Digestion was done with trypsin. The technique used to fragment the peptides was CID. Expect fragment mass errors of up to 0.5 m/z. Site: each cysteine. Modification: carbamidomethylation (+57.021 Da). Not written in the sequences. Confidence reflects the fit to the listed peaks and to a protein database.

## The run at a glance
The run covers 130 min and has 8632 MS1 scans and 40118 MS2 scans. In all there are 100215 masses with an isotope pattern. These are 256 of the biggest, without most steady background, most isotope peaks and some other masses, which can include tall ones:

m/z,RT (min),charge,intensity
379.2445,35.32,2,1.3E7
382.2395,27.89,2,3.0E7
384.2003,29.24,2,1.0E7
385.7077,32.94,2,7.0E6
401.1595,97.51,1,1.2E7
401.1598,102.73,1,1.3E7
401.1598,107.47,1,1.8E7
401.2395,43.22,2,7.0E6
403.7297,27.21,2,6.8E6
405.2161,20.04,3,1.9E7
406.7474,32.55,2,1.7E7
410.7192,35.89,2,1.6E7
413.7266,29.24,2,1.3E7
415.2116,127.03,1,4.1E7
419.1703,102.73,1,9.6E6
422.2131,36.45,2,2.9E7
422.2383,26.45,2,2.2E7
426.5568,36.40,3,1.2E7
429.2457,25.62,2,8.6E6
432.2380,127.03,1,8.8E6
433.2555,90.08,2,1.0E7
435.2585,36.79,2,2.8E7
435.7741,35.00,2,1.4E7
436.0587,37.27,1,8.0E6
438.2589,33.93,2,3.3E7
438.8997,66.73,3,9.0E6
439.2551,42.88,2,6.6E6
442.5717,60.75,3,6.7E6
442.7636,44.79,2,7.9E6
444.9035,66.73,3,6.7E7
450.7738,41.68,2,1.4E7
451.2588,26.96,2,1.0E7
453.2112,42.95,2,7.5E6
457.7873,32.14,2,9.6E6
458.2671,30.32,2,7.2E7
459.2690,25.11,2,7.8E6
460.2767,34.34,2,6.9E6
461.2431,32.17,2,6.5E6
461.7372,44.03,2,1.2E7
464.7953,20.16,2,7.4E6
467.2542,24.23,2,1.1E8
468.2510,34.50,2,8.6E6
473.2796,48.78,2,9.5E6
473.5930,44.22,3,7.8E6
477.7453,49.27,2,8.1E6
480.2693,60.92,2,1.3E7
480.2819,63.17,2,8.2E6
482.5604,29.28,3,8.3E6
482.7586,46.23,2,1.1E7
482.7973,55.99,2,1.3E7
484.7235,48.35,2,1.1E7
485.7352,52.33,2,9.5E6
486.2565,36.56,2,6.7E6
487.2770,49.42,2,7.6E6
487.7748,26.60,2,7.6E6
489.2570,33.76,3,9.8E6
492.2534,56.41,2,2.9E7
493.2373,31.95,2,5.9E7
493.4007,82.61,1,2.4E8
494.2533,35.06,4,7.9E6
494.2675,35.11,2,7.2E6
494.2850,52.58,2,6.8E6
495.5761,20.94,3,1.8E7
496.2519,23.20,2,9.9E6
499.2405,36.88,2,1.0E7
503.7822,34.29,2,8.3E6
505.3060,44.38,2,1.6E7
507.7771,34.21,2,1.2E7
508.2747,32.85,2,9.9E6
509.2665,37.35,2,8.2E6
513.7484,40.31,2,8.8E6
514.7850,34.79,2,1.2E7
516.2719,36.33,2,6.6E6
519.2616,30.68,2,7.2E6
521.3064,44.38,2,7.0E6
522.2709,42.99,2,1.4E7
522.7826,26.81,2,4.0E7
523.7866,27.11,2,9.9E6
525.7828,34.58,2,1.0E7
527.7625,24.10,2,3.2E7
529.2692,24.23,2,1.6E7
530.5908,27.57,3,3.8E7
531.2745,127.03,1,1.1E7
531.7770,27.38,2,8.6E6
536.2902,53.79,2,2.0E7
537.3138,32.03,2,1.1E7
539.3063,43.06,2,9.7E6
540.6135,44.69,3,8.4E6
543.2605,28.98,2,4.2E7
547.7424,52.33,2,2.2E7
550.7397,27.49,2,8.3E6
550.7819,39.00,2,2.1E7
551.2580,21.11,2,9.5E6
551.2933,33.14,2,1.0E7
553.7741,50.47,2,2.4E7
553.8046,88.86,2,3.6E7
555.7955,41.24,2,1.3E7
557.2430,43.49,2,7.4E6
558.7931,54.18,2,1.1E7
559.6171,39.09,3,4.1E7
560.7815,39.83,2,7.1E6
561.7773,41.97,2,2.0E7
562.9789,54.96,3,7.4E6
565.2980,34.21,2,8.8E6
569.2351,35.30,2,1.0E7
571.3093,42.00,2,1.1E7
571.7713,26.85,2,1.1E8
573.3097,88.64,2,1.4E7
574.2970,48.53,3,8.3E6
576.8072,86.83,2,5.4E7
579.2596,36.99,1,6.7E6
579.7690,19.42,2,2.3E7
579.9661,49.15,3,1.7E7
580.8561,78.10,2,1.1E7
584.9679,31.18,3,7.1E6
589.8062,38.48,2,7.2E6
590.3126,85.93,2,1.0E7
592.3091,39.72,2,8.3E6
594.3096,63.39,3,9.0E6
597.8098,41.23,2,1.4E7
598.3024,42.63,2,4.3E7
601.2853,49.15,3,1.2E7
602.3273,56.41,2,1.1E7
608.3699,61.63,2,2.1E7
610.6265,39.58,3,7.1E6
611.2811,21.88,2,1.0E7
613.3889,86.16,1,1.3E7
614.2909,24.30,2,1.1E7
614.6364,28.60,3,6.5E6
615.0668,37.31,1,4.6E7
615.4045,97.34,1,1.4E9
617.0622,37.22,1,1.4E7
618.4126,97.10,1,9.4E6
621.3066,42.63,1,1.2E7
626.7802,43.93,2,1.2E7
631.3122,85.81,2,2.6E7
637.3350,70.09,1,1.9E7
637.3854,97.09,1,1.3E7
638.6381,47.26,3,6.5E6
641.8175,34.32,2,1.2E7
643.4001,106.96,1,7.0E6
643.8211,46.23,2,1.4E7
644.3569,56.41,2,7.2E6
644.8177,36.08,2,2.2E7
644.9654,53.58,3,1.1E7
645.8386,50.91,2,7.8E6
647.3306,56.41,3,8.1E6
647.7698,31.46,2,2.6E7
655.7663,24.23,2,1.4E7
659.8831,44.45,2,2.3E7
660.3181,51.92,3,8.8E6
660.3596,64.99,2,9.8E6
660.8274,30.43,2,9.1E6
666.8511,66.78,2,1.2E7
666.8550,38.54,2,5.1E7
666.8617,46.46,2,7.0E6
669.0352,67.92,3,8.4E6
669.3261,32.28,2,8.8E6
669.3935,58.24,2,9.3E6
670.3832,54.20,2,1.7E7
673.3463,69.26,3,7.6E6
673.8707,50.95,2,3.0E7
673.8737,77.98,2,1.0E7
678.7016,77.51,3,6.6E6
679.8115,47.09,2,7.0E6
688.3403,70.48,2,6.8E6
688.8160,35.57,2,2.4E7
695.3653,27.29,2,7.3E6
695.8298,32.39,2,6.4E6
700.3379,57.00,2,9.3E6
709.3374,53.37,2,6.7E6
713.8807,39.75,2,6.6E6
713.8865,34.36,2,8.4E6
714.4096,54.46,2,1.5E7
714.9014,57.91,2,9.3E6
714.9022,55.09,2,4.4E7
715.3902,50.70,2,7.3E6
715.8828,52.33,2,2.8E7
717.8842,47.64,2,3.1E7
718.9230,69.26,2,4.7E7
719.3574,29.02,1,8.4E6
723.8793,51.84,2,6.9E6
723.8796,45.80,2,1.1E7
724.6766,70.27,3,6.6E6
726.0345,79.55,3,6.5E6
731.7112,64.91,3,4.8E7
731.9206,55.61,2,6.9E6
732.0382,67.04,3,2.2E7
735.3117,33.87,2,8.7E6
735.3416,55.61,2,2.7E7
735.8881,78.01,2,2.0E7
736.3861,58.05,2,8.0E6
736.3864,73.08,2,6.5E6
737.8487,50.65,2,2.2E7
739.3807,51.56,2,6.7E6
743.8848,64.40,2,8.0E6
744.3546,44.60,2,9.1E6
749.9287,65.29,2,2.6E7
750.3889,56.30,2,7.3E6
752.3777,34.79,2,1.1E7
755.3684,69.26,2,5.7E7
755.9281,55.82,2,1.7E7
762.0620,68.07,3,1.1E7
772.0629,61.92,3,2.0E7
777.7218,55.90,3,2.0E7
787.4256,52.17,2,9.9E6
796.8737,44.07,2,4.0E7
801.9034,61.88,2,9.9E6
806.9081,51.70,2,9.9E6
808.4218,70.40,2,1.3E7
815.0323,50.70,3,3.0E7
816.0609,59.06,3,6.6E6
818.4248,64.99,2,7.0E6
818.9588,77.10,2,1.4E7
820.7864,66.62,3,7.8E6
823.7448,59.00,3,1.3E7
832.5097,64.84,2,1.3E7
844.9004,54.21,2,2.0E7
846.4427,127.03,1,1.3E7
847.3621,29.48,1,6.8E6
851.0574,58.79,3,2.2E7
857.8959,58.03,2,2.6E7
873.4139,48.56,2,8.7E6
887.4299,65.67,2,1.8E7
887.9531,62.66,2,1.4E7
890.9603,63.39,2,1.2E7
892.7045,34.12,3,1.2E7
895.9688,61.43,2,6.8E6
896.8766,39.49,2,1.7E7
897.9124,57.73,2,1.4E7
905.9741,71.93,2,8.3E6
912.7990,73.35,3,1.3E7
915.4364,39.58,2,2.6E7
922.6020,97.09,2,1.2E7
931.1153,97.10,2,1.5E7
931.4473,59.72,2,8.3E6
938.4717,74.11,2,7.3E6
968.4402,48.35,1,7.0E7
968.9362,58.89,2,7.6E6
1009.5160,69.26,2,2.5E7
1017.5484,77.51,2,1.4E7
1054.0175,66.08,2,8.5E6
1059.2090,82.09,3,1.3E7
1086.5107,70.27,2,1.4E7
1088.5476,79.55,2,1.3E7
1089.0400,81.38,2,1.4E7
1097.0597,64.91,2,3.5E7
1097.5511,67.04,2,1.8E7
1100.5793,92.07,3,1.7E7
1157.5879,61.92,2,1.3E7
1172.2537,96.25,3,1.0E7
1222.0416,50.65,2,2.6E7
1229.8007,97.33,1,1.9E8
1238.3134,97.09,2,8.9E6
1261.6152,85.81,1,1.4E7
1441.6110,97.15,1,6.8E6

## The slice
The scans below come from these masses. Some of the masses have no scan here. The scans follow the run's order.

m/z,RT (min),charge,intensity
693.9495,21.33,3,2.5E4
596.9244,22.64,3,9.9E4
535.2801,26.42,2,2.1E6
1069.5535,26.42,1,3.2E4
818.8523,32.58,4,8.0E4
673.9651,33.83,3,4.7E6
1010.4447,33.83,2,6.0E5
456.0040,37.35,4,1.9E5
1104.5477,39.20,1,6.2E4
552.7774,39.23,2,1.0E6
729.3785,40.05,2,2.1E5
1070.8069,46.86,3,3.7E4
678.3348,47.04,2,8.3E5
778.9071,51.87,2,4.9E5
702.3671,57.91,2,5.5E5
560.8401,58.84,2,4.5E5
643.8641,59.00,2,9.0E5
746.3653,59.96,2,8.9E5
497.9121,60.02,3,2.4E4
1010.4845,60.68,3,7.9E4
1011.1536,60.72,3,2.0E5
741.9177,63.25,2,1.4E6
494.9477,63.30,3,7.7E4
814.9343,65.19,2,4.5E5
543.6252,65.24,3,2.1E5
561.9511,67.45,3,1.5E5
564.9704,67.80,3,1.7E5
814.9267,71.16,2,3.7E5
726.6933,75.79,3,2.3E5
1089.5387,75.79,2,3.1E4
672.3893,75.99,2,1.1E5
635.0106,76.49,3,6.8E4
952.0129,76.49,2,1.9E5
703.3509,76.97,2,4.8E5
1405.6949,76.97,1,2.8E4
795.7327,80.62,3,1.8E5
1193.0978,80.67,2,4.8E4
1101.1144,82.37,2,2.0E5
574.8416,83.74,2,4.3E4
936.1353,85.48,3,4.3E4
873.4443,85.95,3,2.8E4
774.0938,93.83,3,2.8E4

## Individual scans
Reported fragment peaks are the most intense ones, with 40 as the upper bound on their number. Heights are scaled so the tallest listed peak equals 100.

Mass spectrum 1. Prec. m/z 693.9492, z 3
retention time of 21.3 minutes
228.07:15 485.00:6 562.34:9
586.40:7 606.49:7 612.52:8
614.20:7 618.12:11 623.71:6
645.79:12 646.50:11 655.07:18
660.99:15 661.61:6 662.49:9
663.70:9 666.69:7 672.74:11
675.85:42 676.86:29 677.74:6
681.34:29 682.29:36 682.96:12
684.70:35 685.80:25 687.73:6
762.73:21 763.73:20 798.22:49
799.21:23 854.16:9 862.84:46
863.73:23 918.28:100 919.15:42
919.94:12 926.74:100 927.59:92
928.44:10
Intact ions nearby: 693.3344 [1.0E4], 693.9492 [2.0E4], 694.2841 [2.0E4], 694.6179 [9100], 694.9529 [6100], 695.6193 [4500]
Explained peaks: 623.71 (y11^2) | 681.34 (y12^2) | 762.73 (y13^2) | 798.22 (y14^2) | 862.84 (y15^2) | 926.74 (y16^2) | 660.99 (y17^3) | 228.07 (b2) | 485.00 (b4) | 645.79 (b11-H2O^2) | 655.07 (b11^2 or y17-H2O^3) | 854.16 (b15^2 or y15-H2O^2)
Top hit: VQQEAYDEDDDM(+15.99)HGGAQR, probable, 90%

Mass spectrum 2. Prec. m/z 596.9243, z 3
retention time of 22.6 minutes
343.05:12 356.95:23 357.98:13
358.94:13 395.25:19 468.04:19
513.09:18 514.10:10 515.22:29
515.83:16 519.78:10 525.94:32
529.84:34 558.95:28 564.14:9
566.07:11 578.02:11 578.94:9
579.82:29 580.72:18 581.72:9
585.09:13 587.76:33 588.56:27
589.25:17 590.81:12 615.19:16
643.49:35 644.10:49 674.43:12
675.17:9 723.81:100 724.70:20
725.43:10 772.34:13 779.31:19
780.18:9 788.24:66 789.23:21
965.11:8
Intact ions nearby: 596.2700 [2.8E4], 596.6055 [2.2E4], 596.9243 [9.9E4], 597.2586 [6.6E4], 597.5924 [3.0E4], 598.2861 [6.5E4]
Explained peaks: 674.43 (y5) | 529.84 (y9^2) | 615.19 (y11^2) | 644.10 (y12^2) | 723.81 (y13^2) | 525.94 (y14^3) | 343.05 (b4) | 772.34 (y6-NH3) | 589.25 (a7) | 788.24 (b9 or y14^2)
Top hit: GGVECGGNGPDDRVEDR, probable, 90%

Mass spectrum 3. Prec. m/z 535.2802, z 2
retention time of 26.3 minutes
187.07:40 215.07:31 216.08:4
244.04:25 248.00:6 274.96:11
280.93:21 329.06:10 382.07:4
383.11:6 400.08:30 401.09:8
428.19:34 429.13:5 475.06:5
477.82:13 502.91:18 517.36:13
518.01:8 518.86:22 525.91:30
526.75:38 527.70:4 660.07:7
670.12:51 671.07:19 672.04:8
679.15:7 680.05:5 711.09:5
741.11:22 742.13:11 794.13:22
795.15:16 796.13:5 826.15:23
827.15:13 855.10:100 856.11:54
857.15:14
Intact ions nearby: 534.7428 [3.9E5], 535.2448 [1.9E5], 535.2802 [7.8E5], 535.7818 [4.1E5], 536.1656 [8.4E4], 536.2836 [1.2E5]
Explained peaks: 244.04 (y2) | 670.12 (y6) | 741.11 (y7) | 855.10 (y8) | 428.19 (y8^2) | 215.07 (b2) | 329.06 (b3) | 400.08 (b4) | 711.09 (b7) | 826.15 (b8) | 382.07 (b4-H2O) | 383.11 (b4-NH3) | 187.07 (a2) | 525.91 (parent-H2O^2) | 401.09 (b4 13C) | 671.07 (y6 13C) | 742.13 (y7 13C) | 827.15 (b8 13C) | 856.11 (y8 13C)
Top hit: TLNAPVDDPK, confident, 99%

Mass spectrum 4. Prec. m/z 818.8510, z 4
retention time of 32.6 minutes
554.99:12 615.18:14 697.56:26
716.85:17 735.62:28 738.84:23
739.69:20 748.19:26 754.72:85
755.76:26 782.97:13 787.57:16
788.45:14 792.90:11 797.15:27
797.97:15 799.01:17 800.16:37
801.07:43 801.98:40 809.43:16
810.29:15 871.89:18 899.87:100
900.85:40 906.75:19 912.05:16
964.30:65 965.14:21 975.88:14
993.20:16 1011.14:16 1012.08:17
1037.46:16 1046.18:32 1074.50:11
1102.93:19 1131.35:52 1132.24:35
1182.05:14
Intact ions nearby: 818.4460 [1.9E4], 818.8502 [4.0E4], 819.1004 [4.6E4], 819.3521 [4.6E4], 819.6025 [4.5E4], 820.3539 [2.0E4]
Explained peaks: 899.87 (y16^2) | 964.30 (y17^2) | 1046.18 (y18^2) | 1074.50 (y19^2) | 716.85 (y19^3) | 1102.93 (y20^2) | 1131.35 (y21^2) | 754.72 (y21^3) | 1011.14 (b23^2)
Top hit: YGGGGYGGEGGVGGGYEGGSEESSEEPKKDYEK, probable, 90%

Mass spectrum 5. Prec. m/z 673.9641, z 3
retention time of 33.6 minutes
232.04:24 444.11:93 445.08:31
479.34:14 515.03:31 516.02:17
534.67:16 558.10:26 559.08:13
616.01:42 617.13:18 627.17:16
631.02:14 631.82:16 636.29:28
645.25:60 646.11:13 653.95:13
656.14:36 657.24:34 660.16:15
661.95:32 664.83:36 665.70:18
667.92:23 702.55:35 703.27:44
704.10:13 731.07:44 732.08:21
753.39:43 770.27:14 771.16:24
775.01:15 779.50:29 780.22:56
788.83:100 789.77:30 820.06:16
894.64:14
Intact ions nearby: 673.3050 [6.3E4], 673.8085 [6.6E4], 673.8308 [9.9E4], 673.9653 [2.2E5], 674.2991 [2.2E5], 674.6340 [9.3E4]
Explained peaks: 232.04 (y2) | 444.11 (y4) | 515.03 (y5) | 616.01 (y6) | 731.07 (y7) | 645.25 (b12^2) | 703.27 (b13^2) | 753.39 (b14^2) | 788.83 (b15^2) | 894.64 (b17^2) | 636.29 (b12-H2O^2) | 667.92 (parent-H2O^3) | 445.08 (y4 13C) | 732.08 (y7 13C)
Top hit: FGQTSHETTGGWDTAPDGR, probable, 90%

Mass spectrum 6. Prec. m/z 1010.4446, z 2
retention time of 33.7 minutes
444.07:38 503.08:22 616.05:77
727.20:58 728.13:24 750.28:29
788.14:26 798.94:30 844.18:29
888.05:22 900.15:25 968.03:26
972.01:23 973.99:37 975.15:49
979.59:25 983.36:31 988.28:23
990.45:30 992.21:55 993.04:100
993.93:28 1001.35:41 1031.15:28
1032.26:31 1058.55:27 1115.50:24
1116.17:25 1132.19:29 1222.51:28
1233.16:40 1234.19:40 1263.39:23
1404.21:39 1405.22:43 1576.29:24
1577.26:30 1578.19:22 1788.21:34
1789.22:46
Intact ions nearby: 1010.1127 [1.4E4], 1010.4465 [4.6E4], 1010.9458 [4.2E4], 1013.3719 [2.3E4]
Explained peaks: 444.07 (y4) | 616.05 (y6) | 973.99 (y9) | 1031.15 (y10) | 1132.19 (y11) | 1233.16 (y12) | 750.28 (y14^2) | 844.18 (y16^2) | 888.05 (b8) | 1404.21 (b13) | 1576.29 (b15) | 900.15 (y8-NH3) | 503.08 (b5-H2O) | 972.01 (b9-NH3) | 1001.35 (parent-H2O^2)
Top hit: FGQTSHETTGGWDTAPDGR, confident, 99%

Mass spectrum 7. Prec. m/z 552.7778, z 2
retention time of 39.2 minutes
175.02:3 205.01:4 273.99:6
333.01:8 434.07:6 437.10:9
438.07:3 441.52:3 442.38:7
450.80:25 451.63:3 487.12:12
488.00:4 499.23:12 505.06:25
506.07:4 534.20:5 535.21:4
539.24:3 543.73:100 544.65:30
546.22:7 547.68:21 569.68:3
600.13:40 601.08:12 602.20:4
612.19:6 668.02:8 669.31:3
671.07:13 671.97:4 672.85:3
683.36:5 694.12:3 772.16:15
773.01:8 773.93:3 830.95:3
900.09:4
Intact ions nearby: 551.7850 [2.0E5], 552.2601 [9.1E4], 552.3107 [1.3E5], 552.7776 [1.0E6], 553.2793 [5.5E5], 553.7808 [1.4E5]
Explained peaks: 175.02 (y1) | 273.99 (y2) | 437.10 (y3) | 600.13 (y4) | 671.07 (y5) | 772.16 (y6) | 450.80 (y7^2) | 205.01 (b2) | 333.01 (b3) | 434.07 (b4) | 505.06 (b5) | 668.02 (b6) | 487.12 (b5-H2O) | 543.73 (parent-H2O^2) | 438.07 (y3 13C) | 506.07 (b5 13C) | 601.08 (y4 13C) | 671.97 (y5 13C) | 773.01 (y6 13C)
Top hit: GFQTAYYVR, confident, 99%

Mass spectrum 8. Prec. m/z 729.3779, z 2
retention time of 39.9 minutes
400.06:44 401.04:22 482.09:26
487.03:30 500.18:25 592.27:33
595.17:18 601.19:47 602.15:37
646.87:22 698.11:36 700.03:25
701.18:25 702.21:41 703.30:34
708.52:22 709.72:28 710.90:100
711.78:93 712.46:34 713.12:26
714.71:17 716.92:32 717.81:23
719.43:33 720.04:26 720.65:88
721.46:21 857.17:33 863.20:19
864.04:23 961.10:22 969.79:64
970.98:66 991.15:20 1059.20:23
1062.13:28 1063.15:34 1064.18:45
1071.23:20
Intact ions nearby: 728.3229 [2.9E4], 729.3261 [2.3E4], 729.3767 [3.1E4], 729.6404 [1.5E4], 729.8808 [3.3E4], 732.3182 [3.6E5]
Explained peaks: -
Top hit: no confident match

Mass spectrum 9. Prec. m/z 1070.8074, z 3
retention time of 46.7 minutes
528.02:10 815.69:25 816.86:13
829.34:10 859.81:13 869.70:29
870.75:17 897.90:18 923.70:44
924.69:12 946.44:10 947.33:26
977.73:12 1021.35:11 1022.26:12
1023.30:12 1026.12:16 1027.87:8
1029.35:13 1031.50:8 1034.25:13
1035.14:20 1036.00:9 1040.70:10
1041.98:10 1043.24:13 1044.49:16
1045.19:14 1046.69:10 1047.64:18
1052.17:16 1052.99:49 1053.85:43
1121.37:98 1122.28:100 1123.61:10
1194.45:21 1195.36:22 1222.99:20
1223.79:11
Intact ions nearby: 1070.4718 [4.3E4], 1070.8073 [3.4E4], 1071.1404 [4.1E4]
Explained peaks: -
Top hit: unidentified

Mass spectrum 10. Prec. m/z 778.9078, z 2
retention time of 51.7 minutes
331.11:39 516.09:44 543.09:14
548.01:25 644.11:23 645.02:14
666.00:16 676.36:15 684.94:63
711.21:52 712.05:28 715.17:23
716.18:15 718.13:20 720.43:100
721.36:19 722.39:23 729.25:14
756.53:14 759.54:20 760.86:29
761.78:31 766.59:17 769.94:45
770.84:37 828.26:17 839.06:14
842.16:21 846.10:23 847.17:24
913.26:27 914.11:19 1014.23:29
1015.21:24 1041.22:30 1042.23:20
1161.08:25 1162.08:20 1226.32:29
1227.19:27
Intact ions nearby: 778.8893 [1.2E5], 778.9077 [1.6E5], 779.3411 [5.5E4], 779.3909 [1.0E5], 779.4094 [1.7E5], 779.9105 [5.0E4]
Explained peaks: 331.11 (y3) | 516.09 (y5) | 644.11 (y6) | 715.17 (y7) | 828.26 (y8) | 1014.23 (y10) | 543.09 (b5) | 729.25 (b7) | 842.16 (b8) | 913.26 (b9) | 1041.22 (b10) | 1226.32 (b12) | 711.21 (b7-H2O) | 769.94 (parent-H2O^2) | 712.05 (b7-H2O 13C) | 914.11 (b9 13C) | 1015.21 (y10 13C) | 1042.23 (b10 13C) | 1227.19 (b12 13C)
Top hit: NPALFGELAQGQSPK, confident, 99%

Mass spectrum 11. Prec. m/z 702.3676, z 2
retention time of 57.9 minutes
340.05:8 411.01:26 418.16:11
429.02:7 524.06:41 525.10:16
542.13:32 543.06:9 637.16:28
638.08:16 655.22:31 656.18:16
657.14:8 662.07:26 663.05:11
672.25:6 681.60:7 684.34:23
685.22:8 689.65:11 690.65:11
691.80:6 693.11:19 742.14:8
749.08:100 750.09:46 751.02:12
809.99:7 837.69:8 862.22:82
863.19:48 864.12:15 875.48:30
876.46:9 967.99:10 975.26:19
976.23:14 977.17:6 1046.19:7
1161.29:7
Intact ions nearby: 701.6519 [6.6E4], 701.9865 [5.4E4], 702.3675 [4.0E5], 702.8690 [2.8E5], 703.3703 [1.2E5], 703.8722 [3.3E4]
Explained peaks: 418.16 (y4) | 662.07 (y6) | 749.08 (y7) | 862.22 (y8) | 975.26 (y9) | 1046.19 (y10) | 1161.29 (y11) | 429.02 (b4) | 542.13 (b5) | 655.22 (b6) | 742.14 (b7) | 340.05 (b3-H2O) | 411.01 (b4-H2O) | 637.16 (b6-H2O) | 524.06 (b5-H2O or y10^2) | 693.11 (parent-H2O^2) | 543.06 (b5 13C) | 656.18 (b6 13C) | 663.05 (y6 13C) | 750.09 (y7 13C) | 863.19 (y8 13C) | 976.23 (y9 13C)
Top hit: ELDALLSDESLAK, confident, 99%

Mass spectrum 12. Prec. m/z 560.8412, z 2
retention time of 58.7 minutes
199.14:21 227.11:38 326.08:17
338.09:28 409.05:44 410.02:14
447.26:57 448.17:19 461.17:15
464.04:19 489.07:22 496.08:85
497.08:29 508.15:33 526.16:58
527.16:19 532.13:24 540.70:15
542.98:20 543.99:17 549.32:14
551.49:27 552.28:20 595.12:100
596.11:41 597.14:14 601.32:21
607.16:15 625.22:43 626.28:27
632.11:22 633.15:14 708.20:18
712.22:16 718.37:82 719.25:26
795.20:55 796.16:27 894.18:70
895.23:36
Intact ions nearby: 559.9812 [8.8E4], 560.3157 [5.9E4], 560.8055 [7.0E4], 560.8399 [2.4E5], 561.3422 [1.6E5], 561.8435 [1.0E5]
Explained peaks: 338.09 (y2) | 409.05 (y3) | 496.08 (y4) | 595.12 (y5) | 708.20 (y6) | 795.20 (y7) | 894.18 (y8) | 227.11 (b2) | 326.08 (b3) | 526.16 (b5) | 625.22 (b6) | 712.22 (b7) | 508.15 (b5-H2O) | 607.16 (b6-H2O) | 199.14 (a2) | 551.49 (parent-H2O^2) | 410.02 (y3 13C) | 497.08 (y4 13C) | 527.16 (b5 13C) | 596.11 (y5 13C) | 796.16 (y7 13C) | 895.23 (y8 13C)
Top hit: LLVSLVSAYR, confident, 99%

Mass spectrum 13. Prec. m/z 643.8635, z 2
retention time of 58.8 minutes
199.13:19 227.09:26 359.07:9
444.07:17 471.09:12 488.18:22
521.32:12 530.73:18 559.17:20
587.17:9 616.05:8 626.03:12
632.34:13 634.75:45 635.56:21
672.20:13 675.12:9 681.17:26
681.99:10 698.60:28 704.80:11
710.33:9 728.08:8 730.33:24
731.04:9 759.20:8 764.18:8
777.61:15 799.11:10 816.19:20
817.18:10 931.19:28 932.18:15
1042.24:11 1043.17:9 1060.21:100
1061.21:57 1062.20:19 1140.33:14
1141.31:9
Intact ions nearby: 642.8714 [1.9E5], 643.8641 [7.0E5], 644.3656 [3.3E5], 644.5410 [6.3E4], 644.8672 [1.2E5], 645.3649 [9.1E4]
Explained peaks: 359.07 (y3) | 488.18 (y4) | 559.17 (y5) | 672.20 (y6) | 759.20 (y7) | 816.19 (y8) | 931.19 (y9) | 1060.21 (y10) | 530.73 (y10^2) | 227.09 (b2) | 471.09 (b4) | 728.08 (b7) | 799.11 (b8) | 1140.33 (b11) | 1042.24 (y10-H2O) | 199.13 (a2) | 587.17 (y11^2 or a6) | 634.75 (parent-H2O^2) | 817.18 (y8 13C) | 932.18 (y9 13C) | 1043.17 (y10-H2O 13C) | 1061.21 (y10 13C) | 1141.31 (b11 13C)
Top hit: LIEDGSLAELVK, confident, 99%

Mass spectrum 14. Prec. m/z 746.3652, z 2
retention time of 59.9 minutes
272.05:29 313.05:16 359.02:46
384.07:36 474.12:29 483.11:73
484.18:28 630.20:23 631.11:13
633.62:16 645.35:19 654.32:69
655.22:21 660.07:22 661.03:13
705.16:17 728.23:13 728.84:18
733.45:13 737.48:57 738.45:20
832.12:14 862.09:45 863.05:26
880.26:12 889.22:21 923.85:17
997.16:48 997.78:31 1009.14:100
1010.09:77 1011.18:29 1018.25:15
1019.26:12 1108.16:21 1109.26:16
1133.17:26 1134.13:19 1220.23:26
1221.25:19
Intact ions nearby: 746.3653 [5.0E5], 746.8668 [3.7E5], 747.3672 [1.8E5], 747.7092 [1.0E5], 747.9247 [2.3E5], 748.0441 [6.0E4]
Explained peaks: 272.05 (y2) | 359.02 (y3) | 474.12 (y4) | 660.07 (y5) | 862.09 (y7) | 1009.14 (y8) | 1108.16 (y9) | 654.32 (y11^2) | 313.05 (b3) | 384.07 (b4) | 483.11 (b5) | 630.20 (b6) | 832.12 (b8) | 1018.25 (b9) | 1133.17 (b10) | 1220.23 (b11) | 728.23 (b7-NH3) | 737.48 (parent-H2O^2) | 484.18 (b5 13C) | 863.05 (y7 13C) | 1010.09 (y8 13C) | 1019.26 (b9 13C) | 1109.26 (y9 13C) | 1134.13 (b10 13C) | 1221.25 (b11 13C)
Top hit: AIQAVFDSWDSPR, confident, 99%

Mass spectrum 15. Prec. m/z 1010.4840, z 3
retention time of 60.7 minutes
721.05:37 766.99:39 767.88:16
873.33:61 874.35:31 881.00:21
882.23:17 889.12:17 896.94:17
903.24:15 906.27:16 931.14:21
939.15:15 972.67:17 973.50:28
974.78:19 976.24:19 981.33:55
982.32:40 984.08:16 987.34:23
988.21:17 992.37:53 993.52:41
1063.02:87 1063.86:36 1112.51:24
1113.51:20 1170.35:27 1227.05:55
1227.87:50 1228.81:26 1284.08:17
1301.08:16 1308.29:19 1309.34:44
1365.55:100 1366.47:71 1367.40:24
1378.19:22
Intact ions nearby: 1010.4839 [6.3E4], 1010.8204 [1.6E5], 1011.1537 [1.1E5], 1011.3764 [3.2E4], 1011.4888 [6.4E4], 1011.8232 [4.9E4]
Explained peaks: 766.99 (y15^2) | 873.33 (y17^2) | 931.14 (y18^2) | 981.33 (y19^2) | 1063.02 (y20^2) | 1112.51 (y21^2) | 1227.05 (y23^2) | 1365.55 (y25^2) | 1378.19 (b25^2) | 1170.35 (y22^2 or b21-H2O^2)
Top hit: IWNYNDVYTDGRPTQGGFASNVIADQK, confident, 99%

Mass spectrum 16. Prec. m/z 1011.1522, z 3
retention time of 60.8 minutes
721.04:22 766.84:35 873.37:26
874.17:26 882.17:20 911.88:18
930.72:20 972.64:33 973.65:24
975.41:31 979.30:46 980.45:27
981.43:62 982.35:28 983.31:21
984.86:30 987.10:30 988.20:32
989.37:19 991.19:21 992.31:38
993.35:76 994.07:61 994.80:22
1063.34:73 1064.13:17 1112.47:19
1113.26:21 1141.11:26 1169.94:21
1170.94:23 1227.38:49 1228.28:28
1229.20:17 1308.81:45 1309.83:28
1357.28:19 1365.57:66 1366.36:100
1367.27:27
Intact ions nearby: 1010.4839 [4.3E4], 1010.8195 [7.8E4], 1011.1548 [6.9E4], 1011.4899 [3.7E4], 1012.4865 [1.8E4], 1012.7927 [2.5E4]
Explained peaks: 766.84 (y15^2) | 873.37 (y17^2) | 981.43 (y19^2) | 1063.34 (y20^2) | 1112.47 (y21^2) | 1227.38 (y23^2) | 1308.81 (y24^2) | 1365.57 (y25^2) | 1169.94 (y22^2 or b21-H2O^2)
Top hit: IWNYNDVYTDGRPTQGGFASNVIADQK isolated at M+2, likely, 70%; else IWN(+0.98)YNDVYTDGRPTQGGFASNVIADQK isolated at M+1, unlikely, 10%; else IWNYN(+0.98)DVYTDGRPTQGGFASNVIADQK isolated at M+1, unlikely, 10%

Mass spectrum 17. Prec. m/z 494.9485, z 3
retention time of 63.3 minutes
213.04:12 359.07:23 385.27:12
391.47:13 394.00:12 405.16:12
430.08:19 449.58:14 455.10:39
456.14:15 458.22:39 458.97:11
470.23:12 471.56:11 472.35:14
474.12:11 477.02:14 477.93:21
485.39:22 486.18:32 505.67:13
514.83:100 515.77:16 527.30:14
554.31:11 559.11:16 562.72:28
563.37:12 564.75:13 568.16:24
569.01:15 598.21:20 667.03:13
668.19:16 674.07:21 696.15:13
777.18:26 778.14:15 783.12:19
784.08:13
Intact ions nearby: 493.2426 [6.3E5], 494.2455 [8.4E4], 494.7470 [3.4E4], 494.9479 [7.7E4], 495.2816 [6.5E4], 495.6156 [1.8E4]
Explained peaks: 359.07 (y3) | 430.08 (y4) | 559.11 (y5) | 674.07 (y6) | 394.00 (y7^2) | 458.22 (y8^2) | 514.83 (y9^2) | 455.10 (b5) | 568.16 (b6) | 696.15 (b7) | 405.16 (b8^2) | 527.30 (b10^2) | 562.72 (b11^2) | 598.21 (b12^2) | 456.14 (b5 13C)
Top hit: AGINVIQIDEAALR, confident, 99%

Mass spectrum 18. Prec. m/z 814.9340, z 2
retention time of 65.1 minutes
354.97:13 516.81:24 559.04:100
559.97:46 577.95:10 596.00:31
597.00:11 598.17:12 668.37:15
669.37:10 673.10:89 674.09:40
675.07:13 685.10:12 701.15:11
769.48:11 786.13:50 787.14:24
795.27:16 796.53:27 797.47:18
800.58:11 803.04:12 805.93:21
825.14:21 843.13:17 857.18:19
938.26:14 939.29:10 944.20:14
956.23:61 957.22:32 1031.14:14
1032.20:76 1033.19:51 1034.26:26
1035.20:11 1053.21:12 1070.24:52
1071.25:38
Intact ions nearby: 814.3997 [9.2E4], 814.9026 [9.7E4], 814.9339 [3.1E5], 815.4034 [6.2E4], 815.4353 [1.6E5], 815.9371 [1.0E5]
Explained peaks: 559.04 (y5) | 673.10 (y6) | 786.13 (y7) | 857.18 (y8) | 944.20 (y9) | 1031.14 (y10) | 598.17 (b7) | 685.10 (b8) | 843.13 (b10) | 956.23 (b11) | 1070.24 (b12) | 825.14 (b10-H2O) | 938.26 (b11-H2O) | 805.93 (parent-H2O^2) | 559.97 (y5 13C) | 674.09 (y6 13C) | 787.14 (y7 13C) | 939.29 (b11-H2O 13C) | 957.22 (b11 13C) | 1071.25 (b12 13C)
Top hit: ASALAALSSALNPSAER, probable, 90%

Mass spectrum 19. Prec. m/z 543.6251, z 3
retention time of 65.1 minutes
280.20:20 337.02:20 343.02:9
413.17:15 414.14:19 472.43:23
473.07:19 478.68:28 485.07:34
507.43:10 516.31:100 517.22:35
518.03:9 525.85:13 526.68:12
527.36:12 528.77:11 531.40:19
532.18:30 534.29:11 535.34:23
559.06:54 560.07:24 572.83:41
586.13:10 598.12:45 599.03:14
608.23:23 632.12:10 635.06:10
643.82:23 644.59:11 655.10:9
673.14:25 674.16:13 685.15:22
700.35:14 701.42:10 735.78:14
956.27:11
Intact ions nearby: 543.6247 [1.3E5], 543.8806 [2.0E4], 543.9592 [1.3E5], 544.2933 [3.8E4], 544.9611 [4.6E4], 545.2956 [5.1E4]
The same neutral mass as scan 18, in a different charge state and at about the same time. Recurring here: that scan's b7, b8, b11, y5 and y6.
Explained peaks: 559.06 (y5) | 280.20 (y5^2) | 673.14 (y6) | 337.02 (y6^2) | 472.43 (y9^2) | 516.31 (y10^2) | 572.83 (y11^2) | 608.23 (y12^2) | 643.82 (y13^2) | 700.35 (y14^2) | 735.78 (y15^2) | 343.02 (b4) | 414.14 (b5) | 485.07 (b6) | 598.12 (b7) | 685.15 (b8) | 956.27 (b11) | 478.68 (b11^2) | 655.10 (y6-H2O) | 413.17 (b10-H2O^2) | 560.07 (y5 13C) | 599.03 (b7 13C) | 674.16 (y6 13C)
Top hit: ASALAALSSALNPSAER, confident, 99%

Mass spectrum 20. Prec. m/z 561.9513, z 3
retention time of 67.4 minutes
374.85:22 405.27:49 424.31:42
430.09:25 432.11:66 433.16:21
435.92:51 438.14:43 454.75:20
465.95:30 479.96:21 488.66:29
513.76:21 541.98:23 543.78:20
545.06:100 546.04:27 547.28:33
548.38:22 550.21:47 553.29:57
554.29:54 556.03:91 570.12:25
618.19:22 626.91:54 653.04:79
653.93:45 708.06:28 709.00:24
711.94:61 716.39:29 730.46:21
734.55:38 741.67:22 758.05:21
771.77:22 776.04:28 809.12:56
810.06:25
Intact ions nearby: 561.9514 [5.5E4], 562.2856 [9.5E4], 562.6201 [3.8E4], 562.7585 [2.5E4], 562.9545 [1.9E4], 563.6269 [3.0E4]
Explained peaks: 374.85 (y3) | 432.11 (y4) | 545.06 (y5) | 708.06 (y6) | 809.12 (y7) | 405.27 (y7^2) | 454.75 (y8^2) | 711.94 (y12^2) | 776.04 (b6) | 438.14 (b7^2) | 488.66 (b8^2) | 570.12 (b9^2) | 626.91 (b10^2) | 758.05 (b6-H2O) | 556.03 (parent-H2O^3) | 433.16 (y4 13C) | 546.04 (y5 13C) | 810.06 (y7 13C)
Top hit: NFYHDVVTYLGVEK, confident, 99%

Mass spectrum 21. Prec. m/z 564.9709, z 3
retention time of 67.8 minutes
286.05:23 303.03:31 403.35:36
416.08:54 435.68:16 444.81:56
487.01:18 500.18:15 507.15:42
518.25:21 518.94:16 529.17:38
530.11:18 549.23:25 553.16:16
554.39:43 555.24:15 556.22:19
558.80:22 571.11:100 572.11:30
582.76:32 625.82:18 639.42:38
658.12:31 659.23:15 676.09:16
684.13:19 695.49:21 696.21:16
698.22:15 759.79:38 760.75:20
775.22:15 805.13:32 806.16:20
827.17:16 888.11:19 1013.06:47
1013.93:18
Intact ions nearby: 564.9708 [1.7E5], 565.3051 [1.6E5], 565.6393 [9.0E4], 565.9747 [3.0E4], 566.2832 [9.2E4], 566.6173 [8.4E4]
Explained peaks: 303.03 (y2) | 416.08 (y3) | 529.17 (y4) | 658.12 (y5) | 805.13 (y6) | 403.35 (y6^2) | 676.09 (y11^2) | 775.22 (b7) | 888.11 (b8) | 444.81 (b8^2) | 518.25 (b9^2) | 582.76 (b10^2) | 639.42 (b11^2) | 695.49 (b12^2) | 759.79 (b13^2) | 286.05 (y2-NH3) | 435.68 (b8-H2O^2) | 558.80 (parent-H2O^3) | 530.11 (y4 13C) | 659.23 (y5 13C) | 806.16 (y6 13C)
Top hit: VKDPDGYLFEILQR, confident, 99%

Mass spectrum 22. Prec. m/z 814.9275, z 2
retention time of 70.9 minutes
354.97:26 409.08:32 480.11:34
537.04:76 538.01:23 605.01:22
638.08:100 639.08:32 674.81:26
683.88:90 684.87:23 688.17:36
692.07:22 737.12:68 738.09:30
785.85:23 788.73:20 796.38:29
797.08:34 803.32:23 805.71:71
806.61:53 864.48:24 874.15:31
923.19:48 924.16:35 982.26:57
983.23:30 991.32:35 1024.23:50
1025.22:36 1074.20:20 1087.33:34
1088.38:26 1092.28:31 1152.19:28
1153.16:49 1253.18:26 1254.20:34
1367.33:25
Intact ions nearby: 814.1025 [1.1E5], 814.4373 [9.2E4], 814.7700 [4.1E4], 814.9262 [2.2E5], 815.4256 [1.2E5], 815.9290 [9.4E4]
Explained peaks: 409.08 (y3) | 480.11 (y4) | 537.04 (y5) | 638.08 (y6) | 737.12 (y7) | 923.19 (y8) | 1024.23 (y9) | 1152.19 (y11) | 1253.18 (y12) | 683.88 (y13^2) | 605.01 (b6) | 991.32 (b9) | 1092.28 (b10) | 1367.33 (b13) | 674.81 (y13-H2O^2) | 688.17 (b7-H2O) | 1074.20 (b10-H2O) | 805.71 (parent-H2O^2) | 538.01 (y5 13C) | 639.08 (y6 13C) | 738.09 (y7 13C) | 924.16 (y8 13C) | 1025.22 (y9 13C)
Top hit: YVLTGATWVTGAFSR, confident, 99%

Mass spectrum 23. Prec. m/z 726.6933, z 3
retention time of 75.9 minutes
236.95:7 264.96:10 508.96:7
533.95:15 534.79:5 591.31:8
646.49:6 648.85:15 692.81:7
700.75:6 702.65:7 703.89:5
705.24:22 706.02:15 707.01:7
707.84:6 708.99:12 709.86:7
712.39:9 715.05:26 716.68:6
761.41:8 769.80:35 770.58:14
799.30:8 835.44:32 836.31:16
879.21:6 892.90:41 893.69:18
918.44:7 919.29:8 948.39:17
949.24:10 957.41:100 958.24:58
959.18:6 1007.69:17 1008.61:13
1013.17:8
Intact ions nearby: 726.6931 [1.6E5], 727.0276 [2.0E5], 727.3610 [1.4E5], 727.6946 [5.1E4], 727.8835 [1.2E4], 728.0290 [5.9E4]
Explained peaks: 533.95 (y10^2) | 591.31 (y11^2) | 648.85 (y12^2) | 705.24 (y13^2) | 769.80 (y14^2) | 835.44 (y15^2) | 892.90 (y16^2) | 957.41 (y17^2) | 264.96 (b2) | 948.39 (y17-H2O^2)
Top hit: YTEDMELDDAVHTAILTLK, confident, 99%

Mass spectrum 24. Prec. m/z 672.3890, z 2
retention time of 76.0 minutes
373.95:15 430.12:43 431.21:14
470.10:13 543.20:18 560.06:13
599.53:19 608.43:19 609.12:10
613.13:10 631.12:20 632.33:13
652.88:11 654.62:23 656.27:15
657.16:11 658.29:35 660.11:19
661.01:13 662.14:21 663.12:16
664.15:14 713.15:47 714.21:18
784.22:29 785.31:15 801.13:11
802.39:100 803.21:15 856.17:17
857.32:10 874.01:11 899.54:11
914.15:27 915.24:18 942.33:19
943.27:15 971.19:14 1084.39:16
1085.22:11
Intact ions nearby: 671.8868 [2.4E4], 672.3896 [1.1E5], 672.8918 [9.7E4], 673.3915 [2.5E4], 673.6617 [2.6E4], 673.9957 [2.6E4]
Explained peaks: 430.12 (y4) | 543.20 (y5) | 656.27 (y6) | 713.15 (y7) | 942.33 (y10) | 608.43 (y12^2) | 560.06 (b6) | 631.12 (b7) | 801.13 (b9) | 914.15 (b10) | 971.19 (b11) | 1084.39 (b12) | 613.13 (b7-H2O) | 373.95 (a4) | 660.11 (a8) | 784.22 (y8 or b9-NH3) | 431.21 (y4 13C) | 714.21 (y7 13C) | 915.24 (b10 13C) | 1085.22 (b12 13C)
Top hit: GACISAAGILGIIK, probable, 95%

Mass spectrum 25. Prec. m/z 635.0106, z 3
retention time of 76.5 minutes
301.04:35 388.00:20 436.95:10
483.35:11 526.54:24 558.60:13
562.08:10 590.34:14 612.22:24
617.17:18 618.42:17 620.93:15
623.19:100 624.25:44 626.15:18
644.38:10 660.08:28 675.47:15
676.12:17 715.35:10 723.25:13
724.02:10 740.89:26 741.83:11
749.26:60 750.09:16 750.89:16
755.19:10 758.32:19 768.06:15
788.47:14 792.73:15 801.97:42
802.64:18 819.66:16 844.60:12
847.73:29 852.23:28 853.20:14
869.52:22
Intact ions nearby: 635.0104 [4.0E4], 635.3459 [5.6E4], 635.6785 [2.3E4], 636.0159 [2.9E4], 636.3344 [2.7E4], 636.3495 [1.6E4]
Explained peaks: 301.04 (y3) | 388.00 (y4) | 723.25 (y7) | 852.23 (y8) | 483.35 (y9^2) | 758.32 (b14^2) | 801.97 (b15^2) | 749.26 (b14-H2O^2) | 853.20 (y8 13C)
Top hit: QLLINADGIIESTFSPGK, probable, 90%

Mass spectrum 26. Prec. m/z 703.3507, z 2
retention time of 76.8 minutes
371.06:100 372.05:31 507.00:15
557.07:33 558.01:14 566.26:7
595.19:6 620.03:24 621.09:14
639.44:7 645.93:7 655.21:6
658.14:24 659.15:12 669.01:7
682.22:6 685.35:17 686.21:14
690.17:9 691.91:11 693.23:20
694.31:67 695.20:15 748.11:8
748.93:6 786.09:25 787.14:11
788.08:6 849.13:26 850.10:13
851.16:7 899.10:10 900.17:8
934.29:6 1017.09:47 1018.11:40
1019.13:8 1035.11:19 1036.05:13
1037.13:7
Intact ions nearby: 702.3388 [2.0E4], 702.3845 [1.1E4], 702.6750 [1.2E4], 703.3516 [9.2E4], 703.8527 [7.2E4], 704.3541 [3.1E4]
Explained peaks: 371.06 (y3) | 557.07 (y4) | 658.14 (y5) | 786.09 (y6) | 566.26 (y9^2) | 507.00 (b4) | 620.03 (b5) | 748.11 (b6) | 849.13 (b7) | 1035.11 (b8) | 694.31 (parent-H2O^2) | 372.05 (y3 13C) | 558.01 (y4 13C) | 659.15 (y5 13C) | 787.14 (y6 13C) | 850.10 (b7 13C) | 1036.05 (b8 13C)
Top hit: (-17.03)-QYTMLQTWPVR, probable, 95%

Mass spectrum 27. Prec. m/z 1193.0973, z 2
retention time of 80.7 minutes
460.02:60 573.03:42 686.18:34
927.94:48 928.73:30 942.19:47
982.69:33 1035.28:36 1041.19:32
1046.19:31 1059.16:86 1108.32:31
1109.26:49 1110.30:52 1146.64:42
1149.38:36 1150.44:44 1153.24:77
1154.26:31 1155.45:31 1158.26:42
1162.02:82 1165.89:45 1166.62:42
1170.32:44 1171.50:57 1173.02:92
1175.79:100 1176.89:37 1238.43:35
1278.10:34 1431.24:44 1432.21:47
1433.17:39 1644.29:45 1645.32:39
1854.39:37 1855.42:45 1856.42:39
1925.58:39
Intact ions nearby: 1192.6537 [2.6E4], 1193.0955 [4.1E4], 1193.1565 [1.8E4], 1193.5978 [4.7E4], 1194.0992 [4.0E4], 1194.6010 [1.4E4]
Explained peaks: 460.02 (y4) | 573.03 (y5) | 686.18 (y6) | 942.19 (y8) | 1041.19 (y9) | 1170.32 (y10) | 1431.24 (y12) | 927.94 (y16^2) | 1035.28 (y18^2) | 1925.58 (b17) | 1432.21 (y12 13C)
Top hit: DTVSQPINVTCEVQQLLGNNR, probable, 90%

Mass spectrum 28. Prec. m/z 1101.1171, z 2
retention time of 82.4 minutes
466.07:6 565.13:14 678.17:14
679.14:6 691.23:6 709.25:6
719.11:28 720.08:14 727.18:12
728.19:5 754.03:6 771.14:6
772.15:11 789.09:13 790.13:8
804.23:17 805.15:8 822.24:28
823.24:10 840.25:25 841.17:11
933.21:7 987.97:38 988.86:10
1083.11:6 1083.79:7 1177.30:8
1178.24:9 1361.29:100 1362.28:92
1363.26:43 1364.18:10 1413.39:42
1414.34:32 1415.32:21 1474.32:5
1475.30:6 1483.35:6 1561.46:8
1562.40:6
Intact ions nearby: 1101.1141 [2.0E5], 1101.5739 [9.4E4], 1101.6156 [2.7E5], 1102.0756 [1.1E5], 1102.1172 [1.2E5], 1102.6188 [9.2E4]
Explained peaks: 719.11 (y6) | 933.21 (y8) | 1177.30 (y10) | 1361.29 (y12) | 1561.46 (y14) | 727.18 (b8) | 840.25 (b9) | 772.15 (y14-H2O^2) | 565.13 (b6-H2O) | 709.25 (b8-H2O) | 822.24 (b9-H2O) | 720.08 (y6 13C) | 728.19 (b8 13C) | 823.24 (b9-H2O 13C) | 841.17 (b9 13C) | 1362.28 (y12 13C) | 1562.40 (y14 13C)
Top hit: VALVLSGSLPSPFTISQTDLR, likely, 75%; else another sequence or form, unlikely, 25%

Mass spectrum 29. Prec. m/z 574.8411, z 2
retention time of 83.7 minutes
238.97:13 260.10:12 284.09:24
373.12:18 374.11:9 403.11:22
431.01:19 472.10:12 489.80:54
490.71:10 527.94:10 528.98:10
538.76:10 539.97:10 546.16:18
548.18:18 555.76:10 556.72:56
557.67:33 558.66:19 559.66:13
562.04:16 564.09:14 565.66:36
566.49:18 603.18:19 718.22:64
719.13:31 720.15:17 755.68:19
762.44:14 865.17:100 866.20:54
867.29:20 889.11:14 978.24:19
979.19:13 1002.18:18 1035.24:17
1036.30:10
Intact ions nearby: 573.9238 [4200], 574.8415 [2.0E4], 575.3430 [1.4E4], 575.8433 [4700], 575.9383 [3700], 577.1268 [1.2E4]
Explained peaks: 260.10 (y2) | 373.12 (y3) | 472.10 (y4) | 603.18 (y5) | 718.22 (y6) | 865.17 (y7) | 978.24 (y8) | 489.80 (y8^2) | 1035.24 (y9) | 284.09 (b3) | 431.01 (b4) | 546.16 (b5) | 889.11 (b8) | 1002.18 (b9) | 527.94 (b5-H2O) | 403.11 (a4) | 565.66 (parent-H2O^2) | 719.13 (y6 13C) | 866.20 (y7 13C) | 979.19 (y8 13C) | 1036.30 (y9 13C)
Top hit: LGLFDMVLIK, confident, 99%

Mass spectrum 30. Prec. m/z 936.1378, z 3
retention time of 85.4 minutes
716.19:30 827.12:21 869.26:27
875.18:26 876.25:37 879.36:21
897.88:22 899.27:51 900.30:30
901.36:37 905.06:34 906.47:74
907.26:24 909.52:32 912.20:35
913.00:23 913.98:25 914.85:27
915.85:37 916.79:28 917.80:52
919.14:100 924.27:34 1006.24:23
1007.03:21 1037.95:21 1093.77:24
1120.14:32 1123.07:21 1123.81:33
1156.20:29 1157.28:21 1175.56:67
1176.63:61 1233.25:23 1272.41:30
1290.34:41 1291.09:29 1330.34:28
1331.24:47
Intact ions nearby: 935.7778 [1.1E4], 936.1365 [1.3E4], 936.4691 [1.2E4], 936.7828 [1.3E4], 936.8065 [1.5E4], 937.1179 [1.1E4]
Explained peaks: 869.26 (y15^2) | 905.06 (y16^2) | 1006.24 (y18^2) | 1175.56 (y21^2) | 1233.25 (y22^2) | 1290.34 (y23^2) | 1093.77 (b20^2) | 1330.34 (b24^2)
Top hit: ILNDPELMAAFKDPEVM(+15.99)AALQDVMK isolated at M+1, possible, 40%; else ILNDPELM(+15.99)AAFKDPEVMAALQDVMK isolated at M+1, unlikely, 25%; else another sequence or form, unlikely, 35%

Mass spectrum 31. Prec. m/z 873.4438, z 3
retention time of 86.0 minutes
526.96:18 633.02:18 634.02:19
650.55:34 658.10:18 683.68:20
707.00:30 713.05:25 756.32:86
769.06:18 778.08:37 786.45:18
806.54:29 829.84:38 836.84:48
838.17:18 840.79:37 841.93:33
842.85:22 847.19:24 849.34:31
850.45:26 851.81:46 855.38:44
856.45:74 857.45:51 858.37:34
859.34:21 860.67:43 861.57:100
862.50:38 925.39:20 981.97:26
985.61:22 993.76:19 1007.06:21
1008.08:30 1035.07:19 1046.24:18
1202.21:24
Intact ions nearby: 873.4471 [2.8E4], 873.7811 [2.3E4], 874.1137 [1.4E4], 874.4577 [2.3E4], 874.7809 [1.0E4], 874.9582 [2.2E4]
Explained peaks: 840.79 (y16^2) | 925.39 (y18^2) | 981.97 (y19^2) | 806.54 (b14^2) | 683.68 (y13^2 or b12^2)
Top hit: KEWPDLIGSLLNNMTQADSSASLK, probable, 90%

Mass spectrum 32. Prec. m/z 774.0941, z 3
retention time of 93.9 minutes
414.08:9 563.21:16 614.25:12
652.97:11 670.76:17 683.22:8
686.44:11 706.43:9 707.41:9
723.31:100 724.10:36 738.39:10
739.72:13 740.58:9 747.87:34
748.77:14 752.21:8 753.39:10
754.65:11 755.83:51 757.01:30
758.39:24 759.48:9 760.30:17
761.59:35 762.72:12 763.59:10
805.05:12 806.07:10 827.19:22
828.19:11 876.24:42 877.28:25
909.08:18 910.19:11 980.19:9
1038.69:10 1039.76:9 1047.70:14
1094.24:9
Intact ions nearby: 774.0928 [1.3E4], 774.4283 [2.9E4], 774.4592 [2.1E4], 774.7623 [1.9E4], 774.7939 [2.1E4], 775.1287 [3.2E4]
Explained peaks: 652.97 (y6) | 909.08 (y9) | 614.25 (y12^2) | 670.76 (y13^2) | 755.83 (y15^2) | 805.05 (y16^2) | 1047.70 (y21^2) | 980.19 (b10) | 706.43 (b14^2) | 683.22 (a7) | 910.19 (y9 13C)
Top hit: IINIASVVGLIGNFGQANYSAAK, probable, 90%

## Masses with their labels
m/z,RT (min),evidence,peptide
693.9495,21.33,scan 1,VQQEAYDEDDDM(+15.99)HGGAQR
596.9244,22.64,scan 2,GGVECGGNGPDDRVEDR
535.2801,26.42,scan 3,TLNAPVDDPK
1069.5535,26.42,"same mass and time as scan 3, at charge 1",TLNAPVDDPK
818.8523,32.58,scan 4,YGGGGYGGEGGVGGGYEGGSEESSEEPKKDYEK
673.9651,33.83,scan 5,FGQTSHETTGGWDTAPDGR
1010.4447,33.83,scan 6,FGQTSHETTGGWDTAPDGR
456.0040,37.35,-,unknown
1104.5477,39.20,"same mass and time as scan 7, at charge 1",GFQTAYYVR
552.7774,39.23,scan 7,GFQTAYYVR
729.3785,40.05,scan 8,unknown
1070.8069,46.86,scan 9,unknown
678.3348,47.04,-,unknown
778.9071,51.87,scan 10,NPALFGELAQGQSPK
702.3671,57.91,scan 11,ELDALLSDESLAK
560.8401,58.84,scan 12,LLVSLVSAYR
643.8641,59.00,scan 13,LIEDGSLAELVK
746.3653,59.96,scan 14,AIQAVFDSWDSPR
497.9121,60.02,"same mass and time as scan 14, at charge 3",AIQAVFDSWDSPR
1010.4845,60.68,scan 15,IWNYNDVYTDGRPTQGGFASNVIADQK
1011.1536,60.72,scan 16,IWNYNDVYTDGRPTQGGFASNVIADQK isolated at M+2 (uncertain)
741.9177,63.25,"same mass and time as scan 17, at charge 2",AGINVIQIDEAALR
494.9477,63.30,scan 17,AGINVIQIDEAALR
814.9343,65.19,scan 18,ASALAALSSALNPSAER
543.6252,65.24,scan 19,ASALAALSSALNPSAER
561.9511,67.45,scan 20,NFYHDVVTYLGVEK
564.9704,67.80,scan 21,VKDPDGYLFEILQR
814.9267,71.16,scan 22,YVLTGATWVTGAFSR
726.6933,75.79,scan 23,YTEDMELDDAVHTAILTLK
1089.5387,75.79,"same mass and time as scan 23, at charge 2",YTEDMELDDAVHTAILTLK
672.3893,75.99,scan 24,GACISAAGILGIIK
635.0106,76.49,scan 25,QLLINADGIIESTFSPGK
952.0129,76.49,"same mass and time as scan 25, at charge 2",QLLINADGIIESTFSPGK
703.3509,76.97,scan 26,(-17.03)-QYTMLQTWPVR
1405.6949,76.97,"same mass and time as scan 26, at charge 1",(-17.03)-QYTMLQTWPVR
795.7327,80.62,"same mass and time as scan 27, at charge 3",DTVSQPINVTCEVQQLLGNNR
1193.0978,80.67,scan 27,DTVSQPINVTCEVQQLLGNNR
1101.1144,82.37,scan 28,VALVLSGSLPSPFTISQTDLR (uncertain)
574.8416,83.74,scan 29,LGLFDMVLIK
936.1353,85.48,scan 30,ILNDPELMAAFKDPEVM(+15.99)AALQDVMK isolated at M+1 (only a guess)
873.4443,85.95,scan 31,KEWPDLIGSLLNNMTQADSSASLK
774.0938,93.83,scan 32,IINIASVVGLIGNFGQANYSAAK